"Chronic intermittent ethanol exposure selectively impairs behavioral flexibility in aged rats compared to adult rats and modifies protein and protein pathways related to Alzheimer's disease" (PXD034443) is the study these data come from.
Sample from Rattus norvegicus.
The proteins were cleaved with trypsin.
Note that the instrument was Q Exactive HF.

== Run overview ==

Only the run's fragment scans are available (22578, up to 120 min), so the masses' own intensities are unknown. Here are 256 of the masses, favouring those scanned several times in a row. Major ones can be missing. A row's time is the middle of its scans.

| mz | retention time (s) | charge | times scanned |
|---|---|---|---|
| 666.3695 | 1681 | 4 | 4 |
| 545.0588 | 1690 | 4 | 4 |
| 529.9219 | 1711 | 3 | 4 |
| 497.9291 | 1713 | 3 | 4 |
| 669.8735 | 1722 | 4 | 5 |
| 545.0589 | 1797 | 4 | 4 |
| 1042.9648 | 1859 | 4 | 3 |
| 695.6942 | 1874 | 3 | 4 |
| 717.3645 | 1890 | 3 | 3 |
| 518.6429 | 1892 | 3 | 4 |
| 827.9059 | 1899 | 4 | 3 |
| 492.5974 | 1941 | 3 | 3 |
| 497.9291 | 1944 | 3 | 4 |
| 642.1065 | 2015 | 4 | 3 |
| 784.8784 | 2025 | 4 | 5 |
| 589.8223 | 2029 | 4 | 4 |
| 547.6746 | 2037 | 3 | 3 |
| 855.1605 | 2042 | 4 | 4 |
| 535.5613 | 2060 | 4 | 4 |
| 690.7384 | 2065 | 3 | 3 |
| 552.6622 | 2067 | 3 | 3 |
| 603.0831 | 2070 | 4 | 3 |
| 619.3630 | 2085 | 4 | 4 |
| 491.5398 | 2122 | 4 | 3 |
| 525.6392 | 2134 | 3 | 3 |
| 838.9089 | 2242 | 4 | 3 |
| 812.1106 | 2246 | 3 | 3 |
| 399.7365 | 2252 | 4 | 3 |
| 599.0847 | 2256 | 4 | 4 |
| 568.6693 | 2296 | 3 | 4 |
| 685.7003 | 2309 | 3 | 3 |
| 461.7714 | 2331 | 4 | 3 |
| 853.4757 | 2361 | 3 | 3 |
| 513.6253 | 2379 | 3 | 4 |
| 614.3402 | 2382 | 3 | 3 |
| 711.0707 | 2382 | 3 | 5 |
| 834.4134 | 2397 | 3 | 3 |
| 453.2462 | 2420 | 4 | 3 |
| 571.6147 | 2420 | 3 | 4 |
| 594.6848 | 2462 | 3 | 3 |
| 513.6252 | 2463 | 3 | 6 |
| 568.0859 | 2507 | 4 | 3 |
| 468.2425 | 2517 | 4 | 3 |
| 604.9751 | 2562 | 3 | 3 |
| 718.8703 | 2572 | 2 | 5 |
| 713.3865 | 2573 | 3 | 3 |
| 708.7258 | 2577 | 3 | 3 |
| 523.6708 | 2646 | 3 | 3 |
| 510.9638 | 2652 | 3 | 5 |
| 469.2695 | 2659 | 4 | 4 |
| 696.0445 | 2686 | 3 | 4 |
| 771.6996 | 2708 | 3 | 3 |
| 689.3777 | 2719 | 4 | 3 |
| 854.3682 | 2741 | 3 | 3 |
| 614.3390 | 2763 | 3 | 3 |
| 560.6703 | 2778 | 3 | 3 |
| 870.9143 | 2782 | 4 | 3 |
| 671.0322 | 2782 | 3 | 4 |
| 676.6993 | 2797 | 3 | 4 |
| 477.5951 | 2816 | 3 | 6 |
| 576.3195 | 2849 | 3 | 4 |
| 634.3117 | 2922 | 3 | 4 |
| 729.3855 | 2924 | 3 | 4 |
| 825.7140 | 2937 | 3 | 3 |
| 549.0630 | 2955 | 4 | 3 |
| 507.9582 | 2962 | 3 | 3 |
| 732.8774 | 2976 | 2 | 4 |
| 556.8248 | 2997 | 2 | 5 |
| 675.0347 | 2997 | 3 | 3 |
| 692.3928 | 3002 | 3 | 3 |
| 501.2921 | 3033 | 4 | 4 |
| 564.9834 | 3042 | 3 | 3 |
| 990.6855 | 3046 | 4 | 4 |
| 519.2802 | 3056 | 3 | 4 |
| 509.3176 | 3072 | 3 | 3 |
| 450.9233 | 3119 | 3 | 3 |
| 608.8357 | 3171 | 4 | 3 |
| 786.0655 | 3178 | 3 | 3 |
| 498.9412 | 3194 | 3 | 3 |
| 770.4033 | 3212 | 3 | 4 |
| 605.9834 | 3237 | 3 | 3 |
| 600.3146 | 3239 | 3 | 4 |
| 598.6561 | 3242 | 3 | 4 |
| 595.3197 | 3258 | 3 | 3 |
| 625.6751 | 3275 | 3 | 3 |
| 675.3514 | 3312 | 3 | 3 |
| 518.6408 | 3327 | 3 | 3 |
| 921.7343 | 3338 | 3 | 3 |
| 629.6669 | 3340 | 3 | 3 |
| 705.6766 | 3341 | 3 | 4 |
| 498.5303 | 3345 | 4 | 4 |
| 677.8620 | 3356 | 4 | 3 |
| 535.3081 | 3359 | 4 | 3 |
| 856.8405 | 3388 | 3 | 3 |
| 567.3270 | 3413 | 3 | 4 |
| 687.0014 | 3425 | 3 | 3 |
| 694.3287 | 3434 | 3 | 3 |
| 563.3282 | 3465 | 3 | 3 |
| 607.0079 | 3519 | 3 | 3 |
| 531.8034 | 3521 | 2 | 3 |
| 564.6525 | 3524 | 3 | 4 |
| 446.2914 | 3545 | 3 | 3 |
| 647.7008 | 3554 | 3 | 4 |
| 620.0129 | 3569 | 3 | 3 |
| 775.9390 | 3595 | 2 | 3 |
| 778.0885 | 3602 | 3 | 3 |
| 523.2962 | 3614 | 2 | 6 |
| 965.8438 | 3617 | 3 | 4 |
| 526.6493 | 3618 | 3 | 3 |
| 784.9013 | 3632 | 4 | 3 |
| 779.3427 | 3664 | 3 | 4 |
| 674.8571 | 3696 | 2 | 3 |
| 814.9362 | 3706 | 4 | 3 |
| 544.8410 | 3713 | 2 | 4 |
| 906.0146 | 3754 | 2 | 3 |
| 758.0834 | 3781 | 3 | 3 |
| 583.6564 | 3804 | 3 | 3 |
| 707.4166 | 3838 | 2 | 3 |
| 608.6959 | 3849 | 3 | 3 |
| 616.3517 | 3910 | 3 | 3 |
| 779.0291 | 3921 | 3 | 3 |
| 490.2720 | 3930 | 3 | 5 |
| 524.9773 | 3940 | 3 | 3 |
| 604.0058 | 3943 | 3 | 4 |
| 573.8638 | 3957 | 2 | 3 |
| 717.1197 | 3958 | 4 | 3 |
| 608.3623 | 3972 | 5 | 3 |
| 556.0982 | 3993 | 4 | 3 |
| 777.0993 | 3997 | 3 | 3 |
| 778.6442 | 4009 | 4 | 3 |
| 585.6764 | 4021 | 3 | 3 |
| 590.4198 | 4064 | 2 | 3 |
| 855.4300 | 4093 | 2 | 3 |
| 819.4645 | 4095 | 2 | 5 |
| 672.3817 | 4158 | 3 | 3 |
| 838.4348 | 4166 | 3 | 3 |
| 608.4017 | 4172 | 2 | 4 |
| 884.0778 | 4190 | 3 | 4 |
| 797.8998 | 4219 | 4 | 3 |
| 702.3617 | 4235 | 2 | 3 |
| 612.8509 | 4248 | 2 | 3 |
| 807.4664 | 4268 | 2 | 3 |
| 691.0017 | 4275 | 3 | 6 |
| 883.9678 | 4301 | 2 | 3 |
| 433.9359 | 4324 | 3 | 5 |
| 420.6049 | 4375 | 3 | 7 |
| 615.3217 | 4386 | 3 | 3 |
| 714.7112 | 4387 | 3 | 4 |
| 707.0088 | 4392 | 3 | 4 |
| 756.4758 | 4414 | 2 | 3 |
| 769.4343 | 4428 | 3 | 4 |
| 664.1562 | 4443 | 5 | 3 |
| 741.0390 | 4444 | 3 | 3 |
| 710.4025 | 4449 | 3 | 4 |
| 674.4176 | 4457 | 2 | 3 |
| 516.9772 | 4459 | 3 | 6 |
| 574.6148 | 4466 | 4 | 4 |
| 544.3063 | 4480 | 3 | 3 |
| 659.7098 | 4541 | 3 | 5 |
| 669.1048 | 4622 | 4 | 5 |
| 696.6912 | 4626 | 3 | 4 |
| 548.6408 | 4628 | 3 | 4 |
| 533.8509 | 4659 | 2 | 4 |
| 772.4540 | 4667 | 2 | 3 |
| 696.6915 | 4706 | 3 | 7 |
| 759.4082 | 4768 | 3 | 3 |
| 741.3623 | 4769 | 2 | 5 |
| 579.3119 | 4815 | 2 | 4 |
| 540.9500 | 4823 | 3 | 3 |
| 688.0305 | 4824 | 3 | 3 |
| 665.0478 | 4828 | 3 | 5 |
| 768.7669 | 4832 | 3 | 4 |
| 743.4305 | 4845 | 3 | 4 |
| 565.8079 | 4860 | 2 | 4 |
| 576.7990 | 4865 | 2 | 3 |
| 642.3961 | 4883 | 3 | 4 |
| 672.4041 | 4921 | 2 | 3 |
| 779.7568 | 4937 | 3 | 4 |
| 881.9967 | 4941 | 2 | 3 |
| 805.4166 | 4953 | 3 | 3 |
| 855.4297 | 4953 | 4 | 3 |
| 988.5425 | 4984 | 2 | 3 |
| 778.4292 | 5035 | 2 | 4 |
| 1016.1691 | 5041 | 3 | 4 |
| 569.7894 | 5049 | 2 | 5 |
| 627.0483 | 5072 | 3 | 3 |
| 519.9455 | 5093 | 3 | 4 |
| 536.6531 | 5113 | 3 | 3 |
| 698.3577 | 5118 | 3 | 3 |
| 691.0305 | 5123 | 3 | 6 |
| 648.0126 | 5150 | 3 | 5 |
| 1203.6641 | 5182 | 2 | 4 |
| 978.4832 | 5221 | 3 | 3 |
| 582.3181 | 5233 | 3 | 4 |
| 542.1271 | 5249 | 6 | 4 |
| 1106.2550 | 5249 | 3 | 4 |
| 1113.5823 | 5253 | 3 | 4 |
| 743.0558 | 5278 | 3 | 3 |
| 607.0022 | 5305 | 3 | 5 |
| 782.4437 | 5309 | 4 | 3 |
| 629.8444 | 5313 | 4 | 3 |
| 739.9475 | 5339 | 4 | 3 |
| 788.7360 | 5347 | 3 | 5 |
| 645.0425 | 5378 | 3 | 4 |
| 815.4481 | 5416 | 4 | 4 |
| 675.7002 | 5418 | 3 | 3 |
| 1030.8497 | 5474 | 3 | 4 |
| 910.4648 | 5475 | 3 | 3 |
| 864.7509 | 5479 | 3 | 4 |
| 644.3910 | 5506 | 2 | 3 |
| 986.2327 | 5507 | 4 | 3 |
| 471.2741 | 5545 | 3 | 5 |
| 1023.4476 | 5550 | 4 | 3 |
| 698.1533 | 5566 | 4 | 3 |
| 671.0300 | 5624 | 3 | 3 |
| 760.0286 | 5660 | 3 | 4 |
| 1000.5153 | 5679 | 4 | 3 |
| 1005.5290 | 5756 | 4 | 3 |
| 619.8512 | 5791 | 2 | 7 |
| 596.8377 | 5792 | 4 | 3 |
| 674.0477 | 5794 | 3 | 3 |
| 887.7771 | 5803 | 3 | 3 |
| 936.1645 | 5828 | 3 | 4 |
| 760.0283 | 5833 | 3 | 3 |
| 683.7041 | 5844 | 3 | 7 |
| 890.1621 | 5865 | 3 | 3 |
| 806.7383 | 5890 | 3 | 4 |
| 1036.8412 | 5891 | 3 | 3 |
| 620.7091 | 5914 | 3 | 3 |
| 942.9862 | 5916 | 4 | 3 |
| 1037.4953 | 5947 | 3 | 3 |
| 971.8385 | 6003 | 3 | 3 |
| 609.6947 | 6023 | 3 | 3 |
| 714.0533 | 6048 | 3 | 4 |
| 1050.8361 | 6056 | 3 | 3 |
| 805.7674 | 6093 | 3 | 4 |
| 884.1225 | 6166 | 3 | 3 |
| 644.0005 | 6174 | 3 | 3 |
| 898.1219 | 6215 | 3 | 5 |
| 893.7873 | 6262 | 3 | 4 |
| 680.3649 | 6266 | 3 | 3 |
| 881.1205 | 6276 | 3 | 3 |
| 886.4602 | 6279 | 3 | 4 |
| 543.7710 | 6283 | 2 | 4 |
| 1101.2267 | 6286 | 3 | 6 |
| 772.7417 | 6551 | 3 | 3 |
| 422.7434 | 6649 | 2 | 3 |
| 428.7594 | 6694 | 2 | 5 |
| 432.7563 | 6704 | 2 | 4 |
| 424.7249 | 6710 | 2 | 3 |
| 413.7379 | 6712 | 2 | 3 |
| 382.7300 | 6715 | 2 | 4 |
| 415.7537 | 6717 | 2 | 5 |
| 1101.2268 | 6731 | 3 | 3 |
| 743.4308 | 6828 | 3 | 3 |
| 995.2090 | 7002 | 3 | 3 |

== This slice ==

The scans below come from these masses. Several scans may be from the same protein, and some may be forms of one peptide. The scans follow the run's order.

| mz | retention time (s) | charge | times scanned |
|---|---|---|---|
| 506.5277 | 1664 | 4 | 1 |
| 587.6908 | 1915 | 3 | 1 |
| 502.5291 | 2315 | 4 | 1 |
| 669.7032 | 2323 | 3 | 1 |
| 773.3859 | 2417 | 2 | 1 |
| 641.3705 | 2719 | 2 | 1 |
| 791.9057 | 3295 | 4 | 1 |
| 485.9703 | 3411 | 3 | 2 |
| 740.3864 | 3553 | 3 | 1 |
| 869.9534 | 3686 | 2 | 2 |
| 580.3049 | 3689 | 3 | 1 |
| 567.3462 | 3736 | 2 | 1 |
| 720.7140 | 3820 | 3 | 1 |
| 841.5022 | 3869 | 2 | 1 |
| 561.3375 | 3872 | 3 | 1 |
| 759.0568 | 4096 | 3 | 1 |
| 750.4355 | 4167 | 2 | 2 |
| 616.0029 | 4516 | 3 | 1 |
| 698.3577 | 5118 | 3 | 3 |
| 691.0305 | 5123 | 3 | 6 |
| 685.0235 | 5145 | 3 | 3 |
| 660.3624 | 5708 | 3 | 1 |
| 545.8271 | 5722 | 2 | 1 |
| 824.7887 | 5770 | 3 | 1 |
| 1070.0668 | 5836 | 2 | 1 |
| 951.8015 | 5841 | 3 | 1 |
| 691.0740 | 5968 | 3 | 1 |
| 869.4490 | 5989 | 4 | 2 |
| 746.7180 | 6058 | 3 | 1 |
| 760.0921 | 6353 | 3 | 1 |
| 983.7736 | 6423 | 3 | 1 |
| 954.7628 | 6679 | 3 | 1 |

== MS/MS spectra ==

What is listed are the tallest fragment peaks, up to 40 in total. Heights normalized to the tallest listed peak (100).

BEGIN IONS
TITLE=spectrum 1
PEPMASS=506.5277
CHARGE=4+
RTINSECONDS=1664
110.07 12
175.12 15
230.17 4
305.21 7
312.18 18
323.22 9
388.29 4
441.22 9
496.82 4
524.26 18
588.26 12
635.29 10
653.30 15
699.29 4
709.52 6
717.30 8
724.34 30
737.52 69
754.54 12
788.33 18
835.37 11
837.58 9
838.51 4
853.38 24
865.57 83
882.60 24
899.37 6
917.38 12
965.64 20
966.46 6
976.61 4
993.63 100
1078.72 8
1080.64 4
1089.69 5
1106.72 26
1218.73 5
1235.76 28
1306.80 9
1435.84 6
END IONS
Explained peaks: {"imm(H)": 110.07, "y1": 175.12, "cleaved tag": 305.21, "y2": 312.18, "y3": 441.22, "y4-CH4SO": 524.26, "y4": 588.26, "y5-CH4SO": 653.30, "y5-H2O": 699.29, "a1": 709.52, "y5": 717.30, "y6-CH4SO": 724.34, "b1": 737.52, "y6": 788.33, "a2": 837.58, "y7-CH4SO": 853.38, "b2": 865.57, "y7-H2O": 899.37, "y7": 917.38, "a3": 965.64, "y8-CH4SO": 966.46, "b3-NH3": 976.61, "b3": 993.63, "a4": 1078.72, "b4-NH3": 1089.69, "b4": 1106.72, "b5-NH3": 1218.73, "b5": 1235.76, "b6": 1306.80, "b7": 1435.84}
Interpretation: (tmtpro)-K(tmtpro)QQLEAEM(ox)EHR, very high
Protein: Calmodulin-regulated spectrin-associated protein 2 (Camsap2, D4AEC2)

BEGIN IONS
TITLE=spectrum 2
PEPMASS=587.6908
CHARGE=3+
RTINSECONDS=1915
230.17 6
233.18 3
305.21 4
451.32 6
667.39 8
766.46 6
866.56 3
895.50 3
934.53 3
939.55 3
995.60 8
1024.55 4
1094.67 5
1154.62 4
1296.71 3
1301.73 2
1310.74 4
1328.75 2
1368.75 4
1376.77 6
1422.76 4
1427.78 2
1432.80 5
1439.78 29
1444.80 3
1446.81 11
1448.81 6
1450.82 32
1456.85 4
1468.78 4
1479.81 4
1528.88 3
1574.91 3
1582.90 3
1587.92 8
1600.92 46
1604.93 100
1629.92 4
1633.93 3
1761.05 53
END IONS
Explained peaks: {"cleaved tag": 305.21, "y1": 451.32, "y3": 667.39, "y4": 766.46, "b2": 866.56, "y5": 895.50, "b3": 995.60, "y6": 1024.55, "b4": 1094.67, "b6": 1310.74, "precursor": 1761.05}
Interpretation: (tmtpro)-K(tmtpro)EEVSEK(tmtpro), high
Protein: Spectrin, beta, non-erythrocytic 4 (Sptbn4, A0A0G2K677)

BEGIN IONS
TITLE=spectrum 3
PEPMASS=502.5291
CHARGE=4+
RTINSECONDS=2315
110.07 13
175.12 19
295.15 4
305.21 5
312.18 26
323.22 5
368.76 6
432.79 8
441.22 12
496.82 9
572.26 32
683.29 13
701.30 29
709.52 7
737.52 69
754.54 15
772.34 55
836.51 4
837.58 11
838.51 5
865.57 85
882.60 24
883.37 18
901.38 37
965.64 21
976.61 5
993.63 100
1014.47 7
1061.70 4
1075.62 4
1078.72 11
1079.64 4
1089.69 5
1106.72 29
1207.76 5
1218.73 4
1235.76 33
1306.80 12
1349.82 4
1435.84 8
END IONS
Against scan 1, the neutral mass is about 15.99 Da lighter. The peaks in common include that scan's b3, b4, b5, b6, b7, y1, y2 and y3. Moved by the same mass: that scan's y4 to 572.26, y5 to 701.30, y6 to 772.34, y7 to 901.38.
Explained peaks: {"imm(H)": 110.07, "y1": 175.12, "y2-NH3": 295.15, "cleaved tag": 305.21, "y2": 312.18, "y3": 441.22, "y4": 572.26, "y5-H2O": 683.29, "y5": 701.30, "a1": 709.52, "b1": 737.52, "y6": 772.34, "a2": 837.58, "b2": 865.57, "y7-H2O": 883.37, "y7": 901.38, "a3": 965.64, "b3-NH3": 976.61, "b3": 993.63, "y8": 1014.47, "a4": 1078.72, "b4-NH3": 1089.69, "b4": 1106.72, "a5": 1207.76, "b5-NH3": 1218.73, "b5": 1235.76, "b6": 1306.80, "b7": 1435.84}
Interpretation: (tmtpro)-K(tmtpro)QQLEAEMEHR, very high
Protein: Calmodulin-regulated spectrin-associated protein 2 (Camsap2, D4AEC2)

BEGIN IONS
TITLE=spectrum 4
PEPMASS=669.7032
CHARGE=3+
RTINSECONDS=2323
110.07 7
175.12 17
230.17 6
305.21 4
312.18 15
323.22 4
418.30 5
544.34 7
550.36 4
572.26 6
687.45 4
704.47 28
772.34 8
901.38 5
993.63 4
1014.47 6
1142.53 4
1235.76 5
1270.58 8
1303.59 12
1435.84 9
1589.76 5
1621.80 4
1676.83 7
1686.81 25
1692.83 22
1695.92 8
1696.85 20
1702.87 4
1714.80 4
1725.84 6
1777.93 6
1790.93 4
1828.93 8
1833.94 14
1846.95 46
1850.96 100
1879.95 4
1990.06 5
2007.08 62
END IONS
The same neutral mass as scan 3, at another charge and at about the same time. Recurring here: that scan's b5, b7, y1, y2, y4, y6, y7 and y8.
Explained peaks: {"imm(H)": 110.07, "y1": 175.12, "cleaved tag": 305.21, "y2": 312.18, "y4": 572.26, "y6": 772.34, "y7": 901.38, "b3": 993.63, "y8": 1014.47, "y9": 1142.53, "b5": 1235.76, "y10": 1270.58, "b7": 1435.84, "b9": 1695.92}
Interpretation: (tmtpro)-K(tmtpro)QQLEAEMEHR, very high
Protein: Calmodulin-regulated spectrin-associated protein 2 (Camsap2, D4AEC2)

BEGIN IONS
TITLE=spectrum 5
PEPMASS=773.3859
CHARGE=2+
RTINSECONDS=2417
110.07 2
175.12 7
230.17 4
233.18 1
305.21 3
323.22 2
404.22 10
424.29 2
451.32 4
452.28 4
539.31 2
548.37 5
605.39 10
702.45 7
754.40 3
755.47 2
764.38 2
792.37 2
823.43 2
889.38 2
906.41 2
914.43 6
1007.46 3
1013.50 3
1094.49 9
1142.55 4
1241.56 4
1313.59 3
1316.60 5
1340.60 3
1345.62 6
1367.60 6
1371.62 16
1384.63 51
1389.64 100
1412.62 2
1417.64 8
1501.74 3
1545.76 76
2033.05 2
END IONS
Explained peaks: {"y1": 175.12, "cleaved tag": 305.21, "y4": 404.22, "a1": 424.29, "b1": 452.28, "b2": 539.31, "b4": 754.40, "precursor-H2O++": 764.38, "y7": 792.37, "y8-NH3": 889.38, "y8": 906.41, "b5": 914.43, "y9": 1007.46, "b6": 1013.50, "y10": 1094.49, "b7": 1142.55, "precursor": 1545.76}
Interpretation: (tmtpro)-FSTNC(cam)VEGTAR, very high
Protein: Sodium/potassium-transporting ATPase subunit alpha-3 (Atp1a3, P06687) (or a close relative)

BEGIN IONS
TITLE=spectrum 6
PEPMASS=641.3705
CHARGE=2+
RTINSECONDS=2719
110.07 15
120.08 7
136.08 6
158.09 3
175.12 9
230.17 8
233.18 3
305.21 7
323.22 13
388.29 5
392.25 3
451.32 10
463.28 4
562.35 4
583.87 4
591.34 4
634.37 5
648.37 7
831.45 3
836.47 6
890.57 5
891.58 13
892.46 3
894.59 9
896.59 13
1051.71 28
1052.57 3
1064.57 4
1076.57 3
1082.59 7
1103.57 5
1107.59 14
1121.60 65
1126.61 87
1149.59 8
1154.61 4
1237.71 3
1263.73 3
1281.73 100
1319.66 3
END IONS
Explained peaks: {"y1-NH3": 158.09, "y1": 175.12, "cleaved tag": 305.21, "b1": 392.25, "b3": 634.37, "y6": 648.37, "b5": 836.47, "precursor": 1281.73}
Interpretation: (tmtpro)-SIETTLGTR, high
Protein: AarF domain-containing protein kinase 1 (Adck1, A0A8I5Y874)

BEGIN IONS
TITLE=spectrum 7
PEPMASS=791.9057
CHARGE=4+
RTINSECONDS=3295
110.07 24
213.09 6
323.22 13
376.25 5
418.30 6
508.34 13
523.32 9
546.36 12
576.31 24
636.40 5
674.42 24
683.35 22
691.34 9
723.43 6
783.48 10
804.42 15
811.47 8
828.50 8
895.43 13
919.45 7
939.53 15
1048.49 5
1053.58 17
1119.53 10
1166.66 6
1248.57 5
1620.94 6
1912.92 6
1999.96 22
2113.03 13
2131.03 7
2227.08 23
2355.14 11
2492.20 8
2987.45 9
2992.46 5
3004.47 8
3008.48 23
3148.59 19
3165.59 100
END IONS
Explained peaks: {"b1": 376.25, "y2": 508.34, "b2": 523.32, "y3": 636.40, "b3": 683.35, "y4": 723.43, "b5": 895.43, "y10-H2O": 1620.94, "b15": 2227.08}
Interpretation: (tmtpro)-AFC(cam)PDLDSDNSGK(tmtpro)NPNTSQGK(tmtpro), high
Protein: Zinc transporter ZIP6 (Slc39a6, Q4V887)

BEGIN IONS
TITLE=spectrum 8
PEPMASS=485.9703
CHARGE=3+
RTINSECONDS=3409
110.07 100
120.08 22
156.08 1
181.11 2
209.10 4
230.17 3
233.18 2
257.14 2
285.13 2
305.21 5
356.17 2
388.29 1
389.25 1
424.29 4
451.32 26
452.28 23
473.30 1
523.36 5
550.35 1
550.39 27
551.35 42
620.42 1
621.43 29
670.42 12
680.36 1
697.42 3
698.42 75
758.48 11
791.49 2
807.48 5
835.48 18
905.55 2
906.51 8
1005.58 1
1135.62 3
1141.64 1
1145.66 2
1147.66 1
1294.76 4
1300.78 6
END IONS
Explained peaks: {"imm(H)": 110.07, "imm(F)": 120.08, "internal HA-CO": 181.11, "internal HA": 209.10, "internal FH-CO": 257.14, "internal FH": 285.13, "cleaved tag": 305.21, "internal FHA": 356.17, "a1": 424.29, "y1": 451.32, "b1": 452.28, "a2": 523.36, "y2": 550.39, "b2": 551.35, "y3": 621.43, "a3": 670.42, "b3": 698.42, "y4": 758.48, "a4": 807.48, "b4": 835.48, "y5": 905.55, "b5": 906.51, "b6": 1005.58}
Interpretation: (tmtpro)-FVFHAVK(tmtpro), very high
Protein: Guanine nucleotide-binding protein subunit alpha-12 (Gna12, Q63210)

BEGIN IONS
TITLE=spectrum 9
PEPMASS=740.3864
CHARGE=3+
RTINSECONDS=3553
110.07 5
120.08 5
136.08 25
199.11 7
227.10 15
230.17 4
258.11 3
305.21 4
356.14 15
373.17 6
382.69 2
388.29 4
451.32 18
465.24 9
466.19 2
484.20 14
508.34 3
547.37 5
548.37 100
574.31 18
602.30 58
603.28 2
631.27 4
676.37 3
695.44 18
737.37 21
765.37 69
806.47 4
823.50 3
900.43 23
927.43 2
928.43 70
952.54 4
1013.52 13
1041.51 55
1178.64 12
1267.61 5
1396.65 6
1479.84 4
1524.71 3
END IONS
Explained peaks: {"imm(H)": 110.07, "imm(F)": 120.08, "imm(Y)": 136.08, "internal PE-CO": 199.11, "internal PE": 227.10, "internal EQ": 258.11, "cleaved tag": 305.21, "internal PEE": 356.14, "y1": 451.32, "b1": 465.24, "internal PEEQ": 484.20, "y2": 548.37, "a2": 574.31, "b2": 602.30, "internal PEEQF": 631.27, "y3": 695.44, "a3": 737.37, "b3": 765.37, "y4-NH3": 806.47, "y4": 823.50, "a4": 900.43, "b4": 928.43, "y5": 952.54, "a5": 1013.52, "b5": 1041.51, "y7": 1178.64, "b7": 1267.61, "b8": 1396.65, "b9": 1524.71}
Interpretation: (tmtpro)-C(cam)HYYLPEEQFPK(tmtpro), very high
Protein: Sodium/potassium-transporting ATPase subunit alpha-3 (Atp1a3, P06687)

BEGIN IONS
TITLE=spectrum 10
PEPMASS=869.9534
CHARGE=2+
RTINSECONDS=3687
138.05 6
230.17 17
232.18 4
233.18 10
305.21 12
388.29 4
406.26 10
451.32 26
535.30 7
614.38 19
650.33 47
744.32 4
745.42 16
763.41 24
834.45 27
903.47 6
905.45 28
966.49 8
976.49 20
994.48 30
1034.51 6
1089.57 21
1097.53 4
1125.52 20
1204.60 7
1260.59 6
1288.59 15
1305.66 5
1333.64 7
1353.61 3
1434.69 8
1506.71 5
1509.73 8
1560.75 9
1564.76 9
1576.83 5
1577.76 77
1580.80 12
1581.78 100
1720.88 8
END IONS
Explained peaks: {"cleaved tag": 305.21, "b1": 406.26, "y1": 451.32, "b2": 535.30, "y2": 614.38, "b3": 650.33, "y3": 745.42, "b4": 763.41, "b5": 834.45, "y4": 905.45, "a6": 966.49, "y5": 976.49, "b6": 994.48, "y6": 1089.57, "a7": 1097.53, "b7": 1125.52, "y7": 1204.60, "a8": 1260.59, "b8": 1288.59, "y8": 1333.64}
Interpretation: (tmtpro)-TEDLAC(cam)MYK(tmtpro), very high
Protein: Cullin-3 (Cul3, B5DF89)

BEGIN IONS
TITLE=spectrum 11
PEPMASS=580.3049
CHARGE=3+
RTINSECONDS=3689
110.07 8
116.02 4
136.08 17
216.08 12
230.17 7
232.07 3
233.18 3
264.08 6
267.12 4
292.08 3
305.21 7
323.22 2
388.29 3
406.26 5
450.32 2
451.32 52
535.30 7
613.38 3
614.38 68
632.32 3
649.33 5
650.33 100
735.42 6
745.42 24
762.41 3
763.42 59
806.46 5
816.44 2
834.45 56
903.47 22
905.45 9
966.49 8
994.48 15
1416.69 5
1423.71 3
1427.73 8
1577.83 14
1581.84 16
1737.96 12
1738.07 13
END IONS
The same neutral mass as scan 10, at another charge and at about the same time. Recurring here: that scan's b3, b4, b5, b6, y1, y2, y3 and y4.
Explained peaks: {"imm(Y)": 136.08, "internal AC(cam)": 232.07, "internal C(cam)M-CO": 264.08, "internal C(cam)M": 292.08, "cleaved tag": 305.21, "b1": 406.26, "y1": 451.32, "b2": 535.30, "y2": 614.38, "b3-H2O": 632.32, "b3": 650.33, "a4": 735.42, "y3": 745.42, "b4": 763.42, "a5": 806.46, "b5-H2O": 816.44, "b5": 834.45, "y4": 905.45, "a6": 966.49, "b6": 994.48}
Interpretation: (tmtpro)-TEDLAC(cam)MYK(tmtpro), very high
Protein: Cullin-3 (Cul3, B5DF89)

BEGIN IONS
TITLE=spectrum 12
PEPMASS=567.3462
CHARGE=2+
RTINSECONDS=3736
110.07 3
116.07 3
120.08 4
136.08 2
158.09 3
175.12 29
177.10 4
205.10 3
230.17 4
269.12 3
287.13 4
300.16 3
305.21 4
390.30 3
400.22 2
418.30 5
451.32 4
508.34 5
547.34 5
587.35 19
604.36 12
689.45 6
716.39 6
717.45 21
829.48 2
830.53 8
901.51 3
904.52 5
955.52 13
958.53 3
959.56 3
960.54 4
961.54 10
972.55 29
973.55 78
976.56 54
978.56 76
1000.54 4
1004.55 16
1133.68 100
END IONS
Explained peaks: {"y1-NH3": 158.09, "y1": 175.12, "y2-NH3": 287.13, "internal EGL": 300.16, "cleaved tag": 305.21, "a1": 390.30, "y3-NH3": 400.22, "b1": 418.30, "b2": 547.34, "y5": 587.35, "b3": 604.36, "a4": 689.45, "y6": 716.39, "b4": 717.45, "b5": 830.53, "precursor": 1133.68}
Interpretation: (tmtpro)-IEGLIER, high; else (tmtpro)-LEGLLER, very low
These differ only by I and L, which have the same mass.
Protein: Cullin-3 (Cul3, B5DF89)

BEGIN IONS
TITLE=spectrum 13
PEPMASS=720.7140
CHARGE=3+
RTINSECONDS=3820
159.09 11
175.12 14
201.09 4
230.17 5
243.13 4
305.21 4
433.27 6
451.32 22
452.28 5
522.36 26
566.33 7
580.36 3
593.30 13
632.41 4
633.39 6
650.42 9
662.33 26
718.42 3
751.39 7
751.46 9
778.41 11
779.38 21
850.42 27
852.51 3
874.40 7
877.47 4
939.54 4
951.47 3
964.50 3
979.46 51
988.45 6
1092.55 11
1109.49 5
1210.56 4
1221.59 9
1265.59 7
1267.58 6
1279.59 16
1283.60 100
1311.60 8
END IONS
Explained peaks: {"imm(W)": 159.09, "internal AE": 201.09, "internal EL": 243.13, "cleaved tag": 305.21, "b1": 433.27, "y1": 451.32, "y2": 522.36, "b2": 593.30, "y3-H2O": 632.41, "y3-NH3": 633.39, "y3": 650.42, "a3": 751.39, "y4": 751.46, "b3": 779.38, "b4": 850.42, "y5": 852.51, "y6": 939.54, "a5": 951.47, "b5": 979.46, "b6": 1092.55, "b7": 1221.59}
Interpretation: (tmtpro)-QC(cam)WAELESTTQAK(tmtpro), very high
Protein: Spectrin, beta, non-erythrocytic 4 (Sptbn4, A0A0G2K677)

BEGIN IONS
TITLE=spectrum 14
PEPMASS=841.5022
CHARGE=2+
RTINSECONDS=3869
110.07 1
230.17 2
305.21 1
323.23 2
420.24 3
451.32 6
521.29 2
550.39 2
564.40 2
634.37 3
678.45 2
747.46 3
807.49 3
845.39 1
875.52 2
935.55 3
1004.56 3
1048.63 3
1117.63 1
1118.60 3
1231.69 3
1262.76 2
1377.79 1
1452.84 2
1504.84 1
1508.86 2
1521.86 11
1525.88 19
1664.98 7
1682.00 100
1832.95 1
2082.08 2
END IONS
Explained peaks: {"cleaved tag": 305.21, "b1": 420.24, "y1": 451.32, "b2": 521.29, "y2": 564.40, "b3": 634.37, "y3": 678.45, "b4": 747.46, "y4": 807.49, "b5": 875.52, "y5": 935.55, "b6": 1004.56, "y6": 1048.63, "b7": 1118.60, "b8": 1231.69, "y8": 1262.76, "precursor": 1682.00}
Interpretation: (tmtpro)-DTILQENLK(tmtpro), very high
Protein: Guanine nucleotide-binding protein subunit alpha-12 (Gna12, Q63210)

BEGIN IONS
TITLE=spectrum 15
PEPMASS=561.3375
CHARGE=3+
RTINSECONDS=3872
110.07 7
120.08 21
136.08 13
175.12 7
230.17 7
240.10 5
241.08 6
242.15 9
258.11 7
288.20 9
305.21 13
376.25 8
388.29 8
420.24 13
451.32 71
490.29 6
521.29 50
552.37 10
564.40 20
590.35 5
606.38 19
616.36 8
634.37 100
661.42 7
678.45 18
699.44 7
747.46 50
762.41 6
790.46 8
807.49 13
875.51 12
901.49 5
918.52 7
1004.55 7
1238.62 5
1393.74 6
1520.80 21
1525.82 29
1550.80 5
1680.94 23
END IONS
The same neutral mass as scan 14, in a different charge state and at about the same time. Shared peaks include scan 14's b3, b4, b5, b6, y1, y2, y3 and y4.
Explained peaks: {"internal QE-H2O": 240.10, "internal LQ": 242.15, "internal QE": 258.11, "cleaved tag": 305.21, "b1": 420.24, "y1": 451.32, "b2": 521.29, "y2": 564.40, "a3": 606.38, "b3-H2O": 616.36, "b3": 634.37, "y3-NH3": 661.42, "y3": 678.45, "b4": 747.46, "y4-NH3": 790.46, "y4": 807.49, "b5": 875.51, "y5-NH3": 918.52, "b6": 1004.55}
Interpretation: (tmtpro)-DTILQENLK(tmtpro), very high
Protein: Guanine nucleotide-binding protein subunit alpha-12 (Gna12, Q63210)

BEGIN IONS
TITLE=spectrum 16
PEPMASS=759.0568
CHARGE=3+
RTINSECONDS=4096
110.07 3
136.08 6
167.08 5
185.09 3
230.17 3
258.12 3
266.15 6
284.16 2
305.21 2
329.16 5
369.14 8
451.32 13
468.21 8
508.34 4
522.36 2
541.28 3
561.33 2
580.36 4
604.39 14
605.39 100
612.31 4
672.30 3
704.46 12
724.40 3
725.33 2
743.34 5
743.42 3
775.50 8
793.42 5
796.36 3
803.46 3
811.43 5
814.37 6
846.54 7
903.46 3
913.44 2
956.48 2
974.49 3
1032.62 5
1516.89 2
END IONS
Explained peaks: {"imm(Y)": 136.08, "cleaved tag": 305.21, "y1": 451.32, "b2": 561.33, "y2": 580.36, "b3": 724.40, "y3": 743.42, "b4-H2O": 793.42, "b4": 811.43, "y4": 903.46, "y12-NH3++": 913.44, "b5-H2O": 956.48, "b5": 974.49}
Interpretation: (tmtpro)-QQYSYIDAVC(cam)YEK(tmtpro), very high
Protein: RCG37902 (Lrrc8b, A6K5Q4)

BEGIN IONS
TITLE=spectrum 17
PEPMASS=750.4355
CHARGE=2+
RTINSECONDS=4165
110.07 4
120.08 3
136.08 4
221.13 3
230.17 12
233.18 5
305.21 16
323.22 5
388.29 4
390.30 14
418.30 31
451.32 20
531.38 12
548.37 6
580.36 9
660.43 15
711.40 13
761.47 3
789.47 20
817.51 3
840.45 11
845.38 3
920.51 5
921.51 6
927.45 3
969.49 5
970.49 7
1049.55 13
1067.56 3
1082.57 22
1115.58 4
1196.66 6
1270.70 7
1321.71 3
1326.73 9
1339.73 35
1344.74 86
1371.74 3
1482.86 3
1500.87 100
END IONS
Explained peaks: {"cleaved tag": 305.21, "a1": 390.30, "b1": 418.30, "y1": 451.32, "b2": 531.38, "y2": 580.36, "b3": 660.43, "y3": 711.40, "a4": 761.47, "b4": 789.47, "y4": 840.45, "b5": 920.51, "y5": 969.49, "b6": 1049.55, "y6": 1082.57}
Interpretation: (tmtpro)-ILEEMEK(tmtpro), high; else (tmtpro)-LLEEMEK(tmtpro), very low
These differ only by I and L, which have the same mass.
Protein: Calmodulin-regulated spectrin-associated protein 2 (Camsap2, D4AEC2)

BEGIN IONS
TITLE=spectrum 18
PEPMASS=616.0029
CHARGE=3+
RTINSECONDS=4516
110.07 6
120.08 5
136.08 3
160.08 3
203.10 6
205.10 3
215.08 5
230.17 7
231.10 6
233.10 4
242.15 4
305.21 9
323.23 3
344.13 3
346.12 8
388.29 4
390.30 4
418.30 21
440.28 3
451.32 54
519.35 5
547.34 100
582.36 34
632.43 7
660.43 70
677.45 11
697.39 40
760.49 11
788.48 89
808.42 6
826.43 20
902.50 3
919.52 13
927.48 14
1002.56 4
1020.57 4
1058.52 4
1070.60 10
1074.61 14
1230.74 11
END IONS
Explained peaks: {"internal TE-CO": 203.10, "internal MT-CO": 205.10, "internal MT-H2O": 215.08, "internal TE": 231.10, "internal MT": 233.10, "internal LQ": 242.15, "cleaved tag": 305.21, "internal TED": 346.12, "a1": 390.30, "b1": 418.30, "y1": 451.32, "a2": 519.35, "b2": 547.34, "y2": 582.36, "a3": 632.43, "b3": 660.43, "y3": 697.39, "a4": 760.49, "b4": 788.48, "y4-H2O": 808.42, "y4": 826.43, "b5-NH3": 902.50, "b5": 919.52, "y5": 927.48, "b6-H2O": 1002.56, "b6": 1020.57, "y6": 1058.52}
Interpretation: (tmtpro)-LELQMTEDMK(tmtpro), very high
Protein: Protein FAM81A (Fam81a, D4A7T8)

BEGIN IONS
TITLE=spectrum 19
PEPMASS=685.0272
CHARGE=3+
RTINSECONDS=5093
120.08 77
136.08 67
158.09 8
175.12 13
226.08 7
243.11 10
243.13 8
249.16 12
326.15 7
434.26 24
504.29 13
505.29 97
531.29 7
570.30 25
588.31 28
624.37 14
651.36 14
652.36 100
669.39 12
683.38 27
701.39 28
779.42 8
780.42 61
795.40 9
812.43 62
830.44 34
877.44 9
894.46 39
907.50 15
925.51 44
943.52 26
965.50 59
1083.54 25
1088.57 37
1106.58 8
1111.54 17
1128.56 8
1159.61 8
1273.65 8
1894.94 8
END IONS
Explained peaks: nothing assigned
Interpretation: none found

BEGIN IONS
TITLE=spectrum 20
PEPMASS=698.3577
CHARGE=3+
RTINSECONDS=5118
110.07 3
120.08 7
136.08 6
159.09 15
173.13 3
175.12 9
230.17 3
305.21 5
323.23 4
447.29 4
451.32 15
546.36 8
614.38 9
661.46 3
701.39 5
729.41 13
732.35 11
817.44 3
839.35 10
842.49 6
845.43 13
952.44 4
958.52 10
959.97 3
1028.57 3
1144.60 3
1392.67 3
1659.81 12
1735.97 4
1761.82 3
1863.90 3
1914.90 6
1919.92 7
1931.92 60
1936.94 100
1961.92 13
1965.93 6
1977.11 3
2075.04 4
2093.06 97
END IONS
Explained peaks: nothing assigned
Interpretation: none found

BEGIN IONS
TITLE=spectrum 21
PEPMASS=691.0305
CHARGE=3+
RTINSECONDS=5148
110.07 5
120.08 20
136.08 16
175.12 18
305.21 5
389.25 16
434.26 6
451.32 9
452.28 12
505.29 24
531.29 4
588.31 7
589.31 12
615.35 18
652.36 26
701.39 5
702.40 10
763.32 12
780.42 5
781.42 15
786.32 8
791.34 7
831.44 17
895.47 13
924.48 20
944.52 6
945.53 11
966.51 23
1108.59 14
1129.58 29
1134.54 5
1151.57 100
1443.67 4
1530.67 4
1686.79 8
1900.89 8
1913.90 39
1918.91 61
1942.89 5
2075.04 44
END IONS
Explained peaks: {"imm(F)": 120.08, "imm(Y)": 136.08, "y1": 175.12, "cleaved tag": 305.21, "b1": 434.26, "b2": 505.29, "y5": 531.29, "y6": 588.31, "y11++": 589.31, "b3": 652.36, "y7": 701.39, "b4": 780.42}
Interpretation: (tmtpro)-EAFQNAYLELGGLGER, very high
Protein: Sodium/potassium-transporting ATPase subunit alpha-3 (Atp1a3, P06687)

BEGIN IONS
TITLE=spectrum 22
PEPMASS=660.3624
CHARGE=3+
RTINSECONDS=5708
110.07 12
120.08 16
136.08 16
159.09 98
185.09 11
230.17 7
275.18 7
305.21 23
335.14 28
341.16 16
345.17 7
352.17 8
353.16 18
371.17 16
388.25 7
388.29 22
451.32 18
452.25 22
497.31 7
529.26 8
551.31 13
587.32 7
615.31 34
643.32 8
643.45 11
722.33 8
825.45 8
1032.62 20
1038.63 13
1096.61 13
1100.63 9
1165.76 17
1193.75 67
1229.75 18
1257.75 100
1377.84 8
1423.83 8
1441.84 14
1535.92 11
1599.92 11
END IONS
Explained peaks: {"imm(F)": 120.08, "imm(Y)": 136.08, "imm(W)": 159.09, "internal PS": 185.09, "cleaved tag": 305.21, "y2": 352.17, "internal PSW-H2O": 353.16, "internal PSW": 371.17, "b1": 452.25, "b2-CH4SO": 551.31, "a2": 587.32, "b2": 615.31, "internal PLK(tmtpro)": 643.45, "y5": 722.33, "b4": 825.45, "b5-CH4SO": 1193.75, "a5": 1229.75, "b5": 1257.75, "b7-CH4SO": 1377.84, "b7-H2O": 1423.83, "b7": 1441.84}
Interpretation: (tmtpro)-M(ox)YPLK(tmtpro)PSWWF, very high
Protein: Sodium/potassium-transporting ATPase subunit alpha-3 (Atp1a3, P06687)

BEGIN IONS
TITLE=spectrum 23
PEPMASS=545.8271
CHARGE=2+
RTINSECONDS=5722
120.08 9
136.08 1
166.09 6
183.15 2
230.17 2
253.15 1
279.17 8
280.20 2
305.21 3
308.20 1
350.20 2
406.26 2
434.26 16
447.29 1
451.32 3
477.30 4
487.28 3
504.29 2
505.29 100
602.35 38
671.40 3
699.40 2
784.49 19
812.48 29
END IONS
Explained peaks: {"imm(F)": 120.08, "y1": 166.09, "y2": 279.17, "cleaved tag": 305.21, "internal PPI": 308.20, "a1": 406.26, "b1": 434.26, "a2": 477.30, "b2-H2O": 487.28, "b2": 505.29, "b3": 602.35, "a4": 671.40, "b4": 699.40, "a5": 784.49, "b5": 812.48}
Interpretation: (tmtpro)-EAPPIIF, very high
Protein: Cytochrome c oxidase subunit 7A2-like, mitochondrial (Cox7a2l_predicted, A6H9M3)

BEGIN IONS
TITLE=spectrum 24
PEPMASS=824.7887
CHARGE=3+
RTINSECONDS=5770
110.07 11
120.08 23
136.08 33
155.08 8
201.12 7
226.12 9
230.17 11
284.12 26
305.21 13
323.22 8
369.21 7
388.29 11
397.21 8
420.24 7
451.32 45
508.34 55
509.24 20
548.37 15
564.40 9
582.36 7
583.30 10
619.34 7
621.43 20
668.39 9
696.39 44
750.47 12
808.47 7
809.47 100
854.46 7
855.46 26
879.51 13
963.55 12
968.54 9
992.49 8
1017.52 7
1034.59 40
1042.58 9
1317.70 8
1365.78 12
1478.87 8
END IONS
Explained peaks: {"imm(Y)": 136.08, "internal PG": 155.08, "internal PGA": 226.12, "internal PAD": 284.12, "cleaved tag": 305.21, "internal PADL": 397.21, "b1": 420.24, "y1": 451.32, "y2": 508.34, "internal PGAPAD": 509.24, "b2": 583.30, "y3": 621.43, "a3": 668.39, "b3": 696.39, "y4": 750.47, "b4": 809.47, "y5": 879.51, "b6": 963.55, "b7": 1034.59, "y6": 1042.58, "b10": 1317.70}
Interpretation: (tmtpro)-DYLLPGAPADLYEELGK(tmtpro), very high
Protein: Divergent protein kinase domain 1B (Dipk1b, Q5FVL3)

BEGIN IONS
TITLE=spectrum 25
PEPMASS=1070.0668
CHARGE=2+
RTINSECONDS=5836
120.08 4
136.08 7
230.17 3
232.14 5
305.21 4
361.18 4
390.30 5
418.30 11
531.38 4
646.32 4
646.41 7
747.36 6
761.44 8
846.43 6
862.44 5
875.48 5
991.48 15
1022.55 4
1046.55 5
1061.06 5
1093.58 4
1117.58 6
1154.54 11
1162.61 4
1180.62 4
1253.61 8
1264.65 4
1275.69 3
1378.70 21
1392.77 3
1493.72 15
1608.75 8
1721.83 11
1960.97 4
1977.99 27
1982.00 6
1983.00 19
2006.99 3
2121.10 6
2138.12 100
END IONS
Explained peaks: {"imm(F)": 120.08, "y2": 232.14, "cleaved tag": 305.21, "y3": 361.18, "a1": 390.30, "b1": 418.30, "b2": 531.38, "y6": 646.32, "b3": 646.41, "y7": 747.36, "b4": 761.44, "y8": 846.43, "b5": 875.48, "b6": 1022.55, "y10": 1046.55, "precursor-H2O++": 1061.06, "b7": 1093.58, "y11": 1117.58, "b8-H2O": 1162.61, "b8": 1180.62, "y12": 1264.65, "b9-H2O": 1275.69, "y13": 1378.70, "b10": 1392.77, "y14": 1493.72, "y15": 1608.75, "y16": 1721.83}
Interpretation: (tmtpro)-LLDDNFASIVTGVEEGR, very high
Protein: Sodium/potassium-transporting ATPase subunit alpha-3 (Atp1a3, P06687) (or a close relative)

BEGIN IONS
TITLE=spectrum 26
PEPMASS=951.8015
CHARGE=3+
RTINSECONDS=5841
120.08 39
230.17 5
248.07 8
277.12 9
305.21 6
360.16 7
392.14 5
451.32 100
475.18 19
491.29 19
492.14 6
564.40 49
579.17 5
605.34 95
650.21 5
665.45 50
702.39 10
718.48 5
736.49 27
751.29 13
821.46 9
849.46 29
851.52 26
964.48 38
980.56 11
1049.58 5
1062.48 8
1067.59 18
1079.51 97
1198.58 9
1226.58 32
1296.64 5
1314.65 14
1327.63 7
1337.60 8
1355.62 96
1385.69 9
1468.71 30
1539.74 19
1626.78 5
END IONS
Explained peaks: {"imm(F)": 120.08, "internal SC(cam)": 248.07, "internal FE": 277.12, "cleaved tag": 305.21, "internal PFD": 360.16, "internal DFE": 392.14, "y1": 451.32, "internal PFDD": 475.18, "b1": 491.29, "internal C(cam)SED": 492.14, "y2": 564.40, "b2": 605.34, "y3": 665.45, "b3": 702.39, "y4-H2O": 718.48, "y4": 736.49, "internal PFDDFE": 751.29, "a4": 821.46, "b4": 849.46, "y5": 851.52, "b5": 964.48, "y6": 980.56, "y7-H2O": 1049.58, "b6-NH3": 1062.48, "y7": 1067.59, "b6": 1079.51, "a7": 1198.58, "b7": 1226.58, "y9-H2O": 1296.64, "y9": 1314.65, "a8": 1327.63, "b8-H2O": 1337.60, "b8": 1355.62, "y10": 1385.69, "b9": 1468.71, "b10": 1539.74, "b11": 1626.78}
Interpretation: (tmtpro)-WNPFDDFEIASC(cam)SEDATIK(tmtpro), very high
Protein: Coronin (Coro2a, A0A0G2QC56)

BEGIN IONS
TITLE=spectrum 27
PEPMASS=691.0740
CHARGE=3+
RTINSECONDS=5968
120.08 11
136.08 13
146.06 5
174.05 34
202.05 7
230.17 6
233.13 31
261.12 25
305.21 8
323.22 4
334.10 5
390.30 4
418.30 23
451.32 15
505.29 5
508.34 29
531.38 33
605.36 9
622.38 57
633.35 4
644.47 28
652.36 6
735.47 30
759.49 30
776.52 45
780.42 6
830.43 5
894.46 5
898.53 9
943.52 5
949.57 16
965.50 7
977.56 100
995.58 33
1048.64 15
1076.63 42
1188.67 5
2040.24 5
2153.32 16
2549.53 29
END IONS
Explained peaks: nothing assigned
Interpretation: no reliable match

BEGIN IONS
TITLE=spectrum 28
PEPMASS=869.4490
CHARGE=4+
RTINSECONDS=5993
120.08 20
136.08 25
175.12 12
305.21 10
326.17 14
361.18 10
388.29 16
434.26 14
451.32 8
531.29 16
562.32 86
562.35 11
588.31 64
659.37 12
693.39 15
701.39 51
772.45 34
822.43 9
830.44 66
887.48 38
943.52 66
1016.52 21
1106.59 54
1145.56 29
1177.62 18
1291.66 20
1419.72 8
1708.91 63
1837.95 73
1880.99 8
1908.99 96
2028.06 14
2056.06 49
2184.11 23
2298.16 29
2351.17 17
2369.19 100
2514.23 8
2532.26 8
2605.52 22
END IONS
Against scan 21, the neutral mass is about 1403.70 Da heavier. The peaks in common include that scan's b1, y1, y5, y6 and y7. Shifted by that mass: scan 21's b2 to 1908.99 (b11 here), b3 to 2056.06 (b12 here), b4 to 2184.11 (b13 here).
Explained peaks: {"imm(F)": 120.08, "imm(Y)": 136.08, "y1": 175.12, "cleaved tag": 305.21, "internal PLD": 326.17, "y3": 361.18, "b1": 434.26, "y5": 531.29, "b2": 562.32, "internal K(tmtpro)E": 562.35, "y6": 588.31, "b3": 659.37, "internal EMK(tmtpro)": 693.39, "y7": 701.39, "b4": 772.45, "internal EEMK(tmtpro)": 822.43, "y8": 830.44, "b5": 887.48, "y9": 943.52, "b6": 1016.52, "y10": 1106.59, "b7": 1145.56, "y11": 1177.62, "y12": 1291.66, "y13": 1419.72, "b9": 1708.91, "b10": 1837.95, "a11": 1880.99, "b11": 1908.99, "a12": 2028.06, "b12": 2056.06, "b13": 2184.11, "b14": 2298.16, "b15-H2O": 2351.17, "b15": 2369.19, "b16-H2O": 2514.23, "b16": 2532.26}
Interpretation: (tmtpro)-EQPLDEEMK(tmtpro)EAFQNAYLELGGLGER, very high
Protein: Sodium/potassium-transporting ATPase subunit alpha-3 (Atp1a3, P06687)

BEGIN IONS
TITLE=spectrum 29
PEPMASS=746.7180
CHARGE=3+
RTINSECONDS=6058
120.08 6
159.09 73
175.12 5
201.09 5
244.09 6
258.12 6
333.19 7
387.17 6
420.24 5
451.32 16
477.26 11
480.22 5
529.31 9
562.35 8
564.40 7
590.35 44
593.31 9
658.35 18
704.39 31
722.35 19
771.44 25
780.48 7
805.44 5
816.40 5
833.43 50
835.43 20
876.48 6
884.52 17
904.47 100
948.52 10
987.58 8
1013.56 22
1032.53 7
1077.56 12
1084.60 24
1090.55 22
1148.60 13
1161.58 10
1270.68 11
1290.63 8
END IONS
Explained peaks: {"imm(W)": 159.09, "y1": 175.12, "internal EA": 201.09, "internal NE": 244.09, "internal AW": 258.12, "y3": 333.19, "internal EAW": 387.17, "b1": 420.24, "b2": 477.26, "y4": 480.22, "y5-CH4SO": 529.31, "a3": 562.35, "b3": 590.35, "y5": 593.31, "y6-CH4SO": 658.35, "b4": 704.39, "y6": 722.35, "y7-CH4SO": 771.44, "a5": 805.44, "b5-NH3": 816.40, "b5": 833.43, "y7": 835.43, "a6": 876.48, "y8-CH4SO": 884.52, "b6": 904.47, "y8": 948.52, "y9-CH4SO": 1013.56, "y9": 1077.56, "y10-CH4SO": 1084.60, "b7": 1090.55, "y10": 1148.60, "b8": 1161.58, "y11-CH4SO": 1270.68, "b9": 1290.63}
Interpretation: (tmtpro)-DGLNEAWAELLELM(ox)GTR, very high
Protein: Spectrin, beta, non-erythrocytic 4 (Sptbn4, A0A0G2K677)

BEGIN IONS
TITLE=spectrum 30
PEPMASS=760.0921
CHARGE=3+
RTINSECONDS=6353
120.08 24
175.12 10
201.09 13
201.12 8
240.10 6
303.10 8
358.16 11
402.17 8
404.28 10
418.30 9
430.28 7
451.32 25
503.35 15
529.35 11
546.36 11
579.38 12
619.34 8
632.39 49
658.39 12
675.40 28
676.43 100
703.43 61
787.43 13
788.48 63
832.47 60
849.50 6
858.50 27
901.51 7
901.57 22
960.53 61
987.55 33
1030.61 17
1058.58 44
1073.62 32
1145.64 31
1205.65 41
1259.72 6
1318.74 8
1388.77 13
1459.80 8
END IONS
Explained peaks: {"imm(F)": 120.08, "y1": 175.12, "internal EA": 201.09, "internal VT": 201.12, "b1": 404.28, "y4": 430.28, "b2": 503.35, "y5": 529.35, "b3": 632.39, "y6": 658.39, "b4": 703.43, "b5": 832.47, "y8": 858.50, "b6": 960.53, "y9": 987.55, "y10": 1058.58, "b7": 1073.62, "y11": 1205.65, "y12": 1318.74}
Interpretation: (tmtpro)-VVEAEQLFAEVTEVAALR, very high
Protein: Spectrin, beta, non-erythrocytic 4 (Sptbn4, A0A0G2K677)

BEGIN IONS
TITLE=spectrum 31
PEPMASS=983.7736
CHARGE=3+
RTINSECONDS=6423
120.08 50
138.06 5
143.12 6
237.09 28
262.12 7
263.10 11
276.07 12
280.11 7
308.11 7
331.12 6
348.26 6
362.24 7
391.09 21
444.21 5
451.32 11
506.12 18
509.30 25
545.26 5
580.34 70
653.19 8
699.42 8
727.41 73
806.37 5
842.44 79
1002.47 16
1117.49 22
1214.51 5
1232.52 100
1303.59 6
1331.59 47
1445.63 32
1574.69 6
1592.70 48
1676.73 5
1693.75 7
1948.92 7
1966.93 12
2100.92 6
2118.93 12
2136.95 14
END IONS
Explained peaks: {"imm(F)": 120.08, "y2": 237.09, "internal NF": 262.12, "internal FD": 263.10, "internal DC(cam)": 276.07, "internal C(cam)F-CO": 280.11, "internal C(cam)F": 308.11, "internal TDN": 331.12, "b1": 362.24, "internal DC(cam)D": 391.09, "internal TDNL": 444.21, "internal DC(cam)DD": 506.12, "b2": 509.30, "b3": 580.34, "a4": 699.42, "b4": 727.41, "b5": 842.44, "b6": 1002.47, "b7": 1117.49, "b8-H2O": 1214.51, "b8": 1232.52, "a9": 1303.59, "b9": 1331.59, "b10": 1445.63, "b11-H2O": 1574.69, "b11": 1592.70, "b12-NH3": 1676.73, "b12": 1693.75, "b16-H2O": 2118.93, "b16": 2136.95}
Interpretation: (tmtpro)-GFAFDC(cam)DDVNFTTDNLC(cam)FVGLMS, very high
Protein: Sodium/potassium-transporting ATPase subunit alpha-3 (Atp1a3, P06687)

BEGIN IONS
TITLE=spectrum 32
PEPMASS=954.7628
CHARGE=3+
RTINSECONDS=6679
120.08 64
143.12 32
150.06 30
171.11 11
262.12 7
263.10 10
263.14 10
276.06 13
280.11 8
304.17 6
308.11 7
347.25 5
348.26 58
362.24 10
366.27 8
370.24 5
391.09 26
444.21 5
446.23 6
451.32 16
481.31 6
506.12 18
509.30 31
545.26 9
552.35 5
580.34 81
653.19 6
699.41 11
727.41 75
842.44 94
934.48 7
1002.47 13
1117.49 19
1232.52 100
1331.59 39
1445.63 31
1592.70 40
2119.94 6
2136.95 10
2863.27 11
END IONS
Against scan 31, this peptide measures about 87.03 Da lighter. Shared peaks include scan 31's b5, b6, b7, b8, b9, b10, b11 and b16. Shifted by that mass: scan 31's y2 to 150.06 (y1 here).
Explained peaks: {"imm(F)": 120.08, "internal GL-CO": 143.12, "y1": 150.06, "internal GL": 171.11, "internal NF": 262.12, "internal FD": 263.10, "y2": 263.14, "internal DC(cam)": 276.06, "internal C(cam)F-CO": 280.11, "internal FVG": 304.17, "internal C(cam)F": 308.11, "b1": 362.24, "internal DC(cam)D": 391.09, "internal TDNL": 444.21, "a2": 481.31, "internal DC(cam)DD": 506.12, "b2": 509.30, "a3": 552.35, "b3": 580.34, "a4": 699.41, "b4": 727.41, "b5": 842.44, "b6": 1002.47, "b7": 1117.49, "b8": 1232.52, "b9": 1331.59, "b10": 1445.63, "b11": 1592.70, "b16-NH3": 2119.94, "b16": 2136.95}
Interpretation: (tmtpro)-GFAFDC(cam)DDVNFTTDNLC(cam)FVGLM, very high
Protein: Sodium/potassium-transporting ATPase subunit alpha-3 (Atp1a3, P06687)

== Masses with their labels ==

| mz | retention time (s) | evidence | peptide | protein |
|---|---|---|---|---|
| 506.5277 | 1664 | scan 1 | (tmtpro)-K(tmtpro)QQLEAEM(ox)EHR | Camsap2 |
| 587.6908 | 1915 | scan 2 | (tmtpro)-K(tmtpro)EEVSEK(tmtpro) | Sptbn4 |
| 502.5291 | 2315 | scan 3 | (tmtpro)-K(tmtpro)QQLEAEMEHR | Camsap2 |
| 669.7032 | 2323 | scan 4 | (tmtpro)-K(tmtpro)QQLEAEMEHR | Camsap2 |
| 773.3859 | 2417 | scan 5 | (tmtpro)-FSTNC(cam)VEGTAR | Atp1a3 (or a close relative) |
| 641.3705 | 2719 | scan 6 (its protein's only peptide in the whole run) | (tmtpro)-SIETTLGTR | Adck1 (rests on one peptide) |
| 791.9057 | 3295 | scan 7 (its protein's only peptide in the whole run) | (tmtpro)-AFC(cam)PDLDSDNSGK(tmtpro)NPNTSQGK(tmtpro) | Slc39a6 (rests on one peptide) |
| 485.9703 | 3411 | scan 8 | (tmtpro)-FVFHAVK(tmtpro) | Gna12 |
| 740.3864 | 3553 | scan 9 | (tmtpro)-C(cam)HYYLPEEQFPK(tmtpro) | Atp1a3 |
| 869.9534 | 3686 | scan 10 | (tmtpro)-TEDLAC(cam)MYK(tmtpro) | Cul3 |
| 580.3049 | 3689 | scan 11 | (tmtpro)-TEDLAC(cam)MYK(tmtpro) | Cul3 |
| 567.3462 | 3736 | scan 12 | (tmtpro)-IEGLIER | Cul3 |
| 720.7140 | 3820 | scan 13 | (tmtpro)-QC(cam)WAELESTTQAK(tmtpro) | Sptbn4 |
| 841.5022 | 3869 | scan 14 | (tmtpro)-DTILQENLK(tmtpro) | Gna12 |
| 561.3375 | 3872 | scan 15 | (tmtpro)-DTILQENLK(tmtpro) | Gna12 |
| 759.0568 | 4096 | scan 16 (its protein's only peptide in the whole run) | (tmtpro)-QQYSYIDAVC(cam)YEK(tmtpro) | Lrrc8b (rests on one peptide) |
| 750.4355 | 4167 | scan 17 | (tmtpro)-ILEEMEK(tmtpro) | Camsap2 |
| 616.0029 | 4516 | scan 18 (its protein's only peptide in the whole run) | (tmtpro)-LELQMTEDMK(tmtpro) | Fam81a (rests on one peptide) |
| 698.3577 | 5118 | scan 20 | unknown | - |
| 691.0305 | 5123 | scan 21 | (tmtpro)-EAFQNAYLELGGLGER | Atp1a3 |
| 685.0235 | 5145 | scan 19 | unknown | - |
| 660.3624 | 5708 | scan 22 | (tmtpro)-M(ox)YPLK(tmtpro)PSWWF | Atp1a3 |
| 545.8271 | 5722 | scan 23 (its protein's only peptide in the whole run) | (tmtpro)-EAPPIIF | Cytochrome c oxidase subunit 7A2-like, mitochondrial (A6H9M3) (rests on one peptide) |
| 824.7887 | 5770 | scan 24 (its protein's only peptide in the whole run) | (tmtpro)-DYLLPGAPADLYEELGK(tmtpro) | Dipk1b (rests on one peptide) |
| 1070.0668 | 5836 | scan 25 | (tmtpro)-LLDDNFASIVTGVEEGR | Atp1a3 (or a close relative) |
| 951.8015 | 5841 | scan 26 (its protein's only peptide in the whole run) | (tmtpro)-WNPFDDFEIASC(cam)SEDATIK(tmtpro) | Coro2a (rests on one peptide) |
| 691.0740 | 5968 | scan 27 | unknown | - |
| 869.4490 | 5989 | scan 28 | (tmtpro)-EQPLDEEMK(tmtpro)EAFQNAYLELGGLGER | Atp1a3 |
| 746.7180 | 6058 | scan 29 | (tmtpro)-DGLNEAWAELLELM(ox)GTR | Sptbn4 |
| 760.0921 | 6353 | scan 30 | (tmtpro)-VVEAEQLFAEVTEVAALR | Sptbn4 |
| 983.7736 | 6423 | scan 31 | (tmtpro)-GFAFDC(cam)DDVNFTTDNLC(cam)FVGLMS | Atp1a3 |
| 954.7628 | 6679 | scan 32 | (tmtpro)-GFAFDC(cam)DDVNFTTDNLC(cam)FVGLM | Atp1a3 |

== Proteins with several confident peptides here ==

- Scans 1, 3, 4 and 17: 2 peptides of Calmodulin-regulated spectrin-associated protein 2 (Camsap2, D4AEC2). These scans cover residues 1178-1188 and 1367-1373 of its 1470 residues.
- Scans 2, 13, 29 and 30: 4 peptides of Spectrin, beta, non-erythrocytic 4 (Sptbn4, A0A0G2K677). These scans cover residues 900-917, 1434-1446, 1854-1870 and 2074-2080 of its 2609 residues.
- Scans 5, 9, 21, 22, 25, 28, 31 and 32: 8 peptides of Sodium/potassium-transporting ATPase subunit alpha-3 (Atp1a3, P06687). These scans cover residues 235-245, 517-541, 546-580, 740-756 and 970-979 of its 1013 residues. 2 of the peptides could also come from a close relative.
- Scans 8, 14 and 15: 2 peptides of Guanine nucleotide-binding protein subunit alpha-12 (Gna12, Q63210). These scans cover residues 359-374 of its 379 residues.
- Scans 10, 11 and 12: 2 peptides of Cullin-3 (Cul3, B5DF89). These scans cover residues 293-301 and 745-751 of its 768 residues.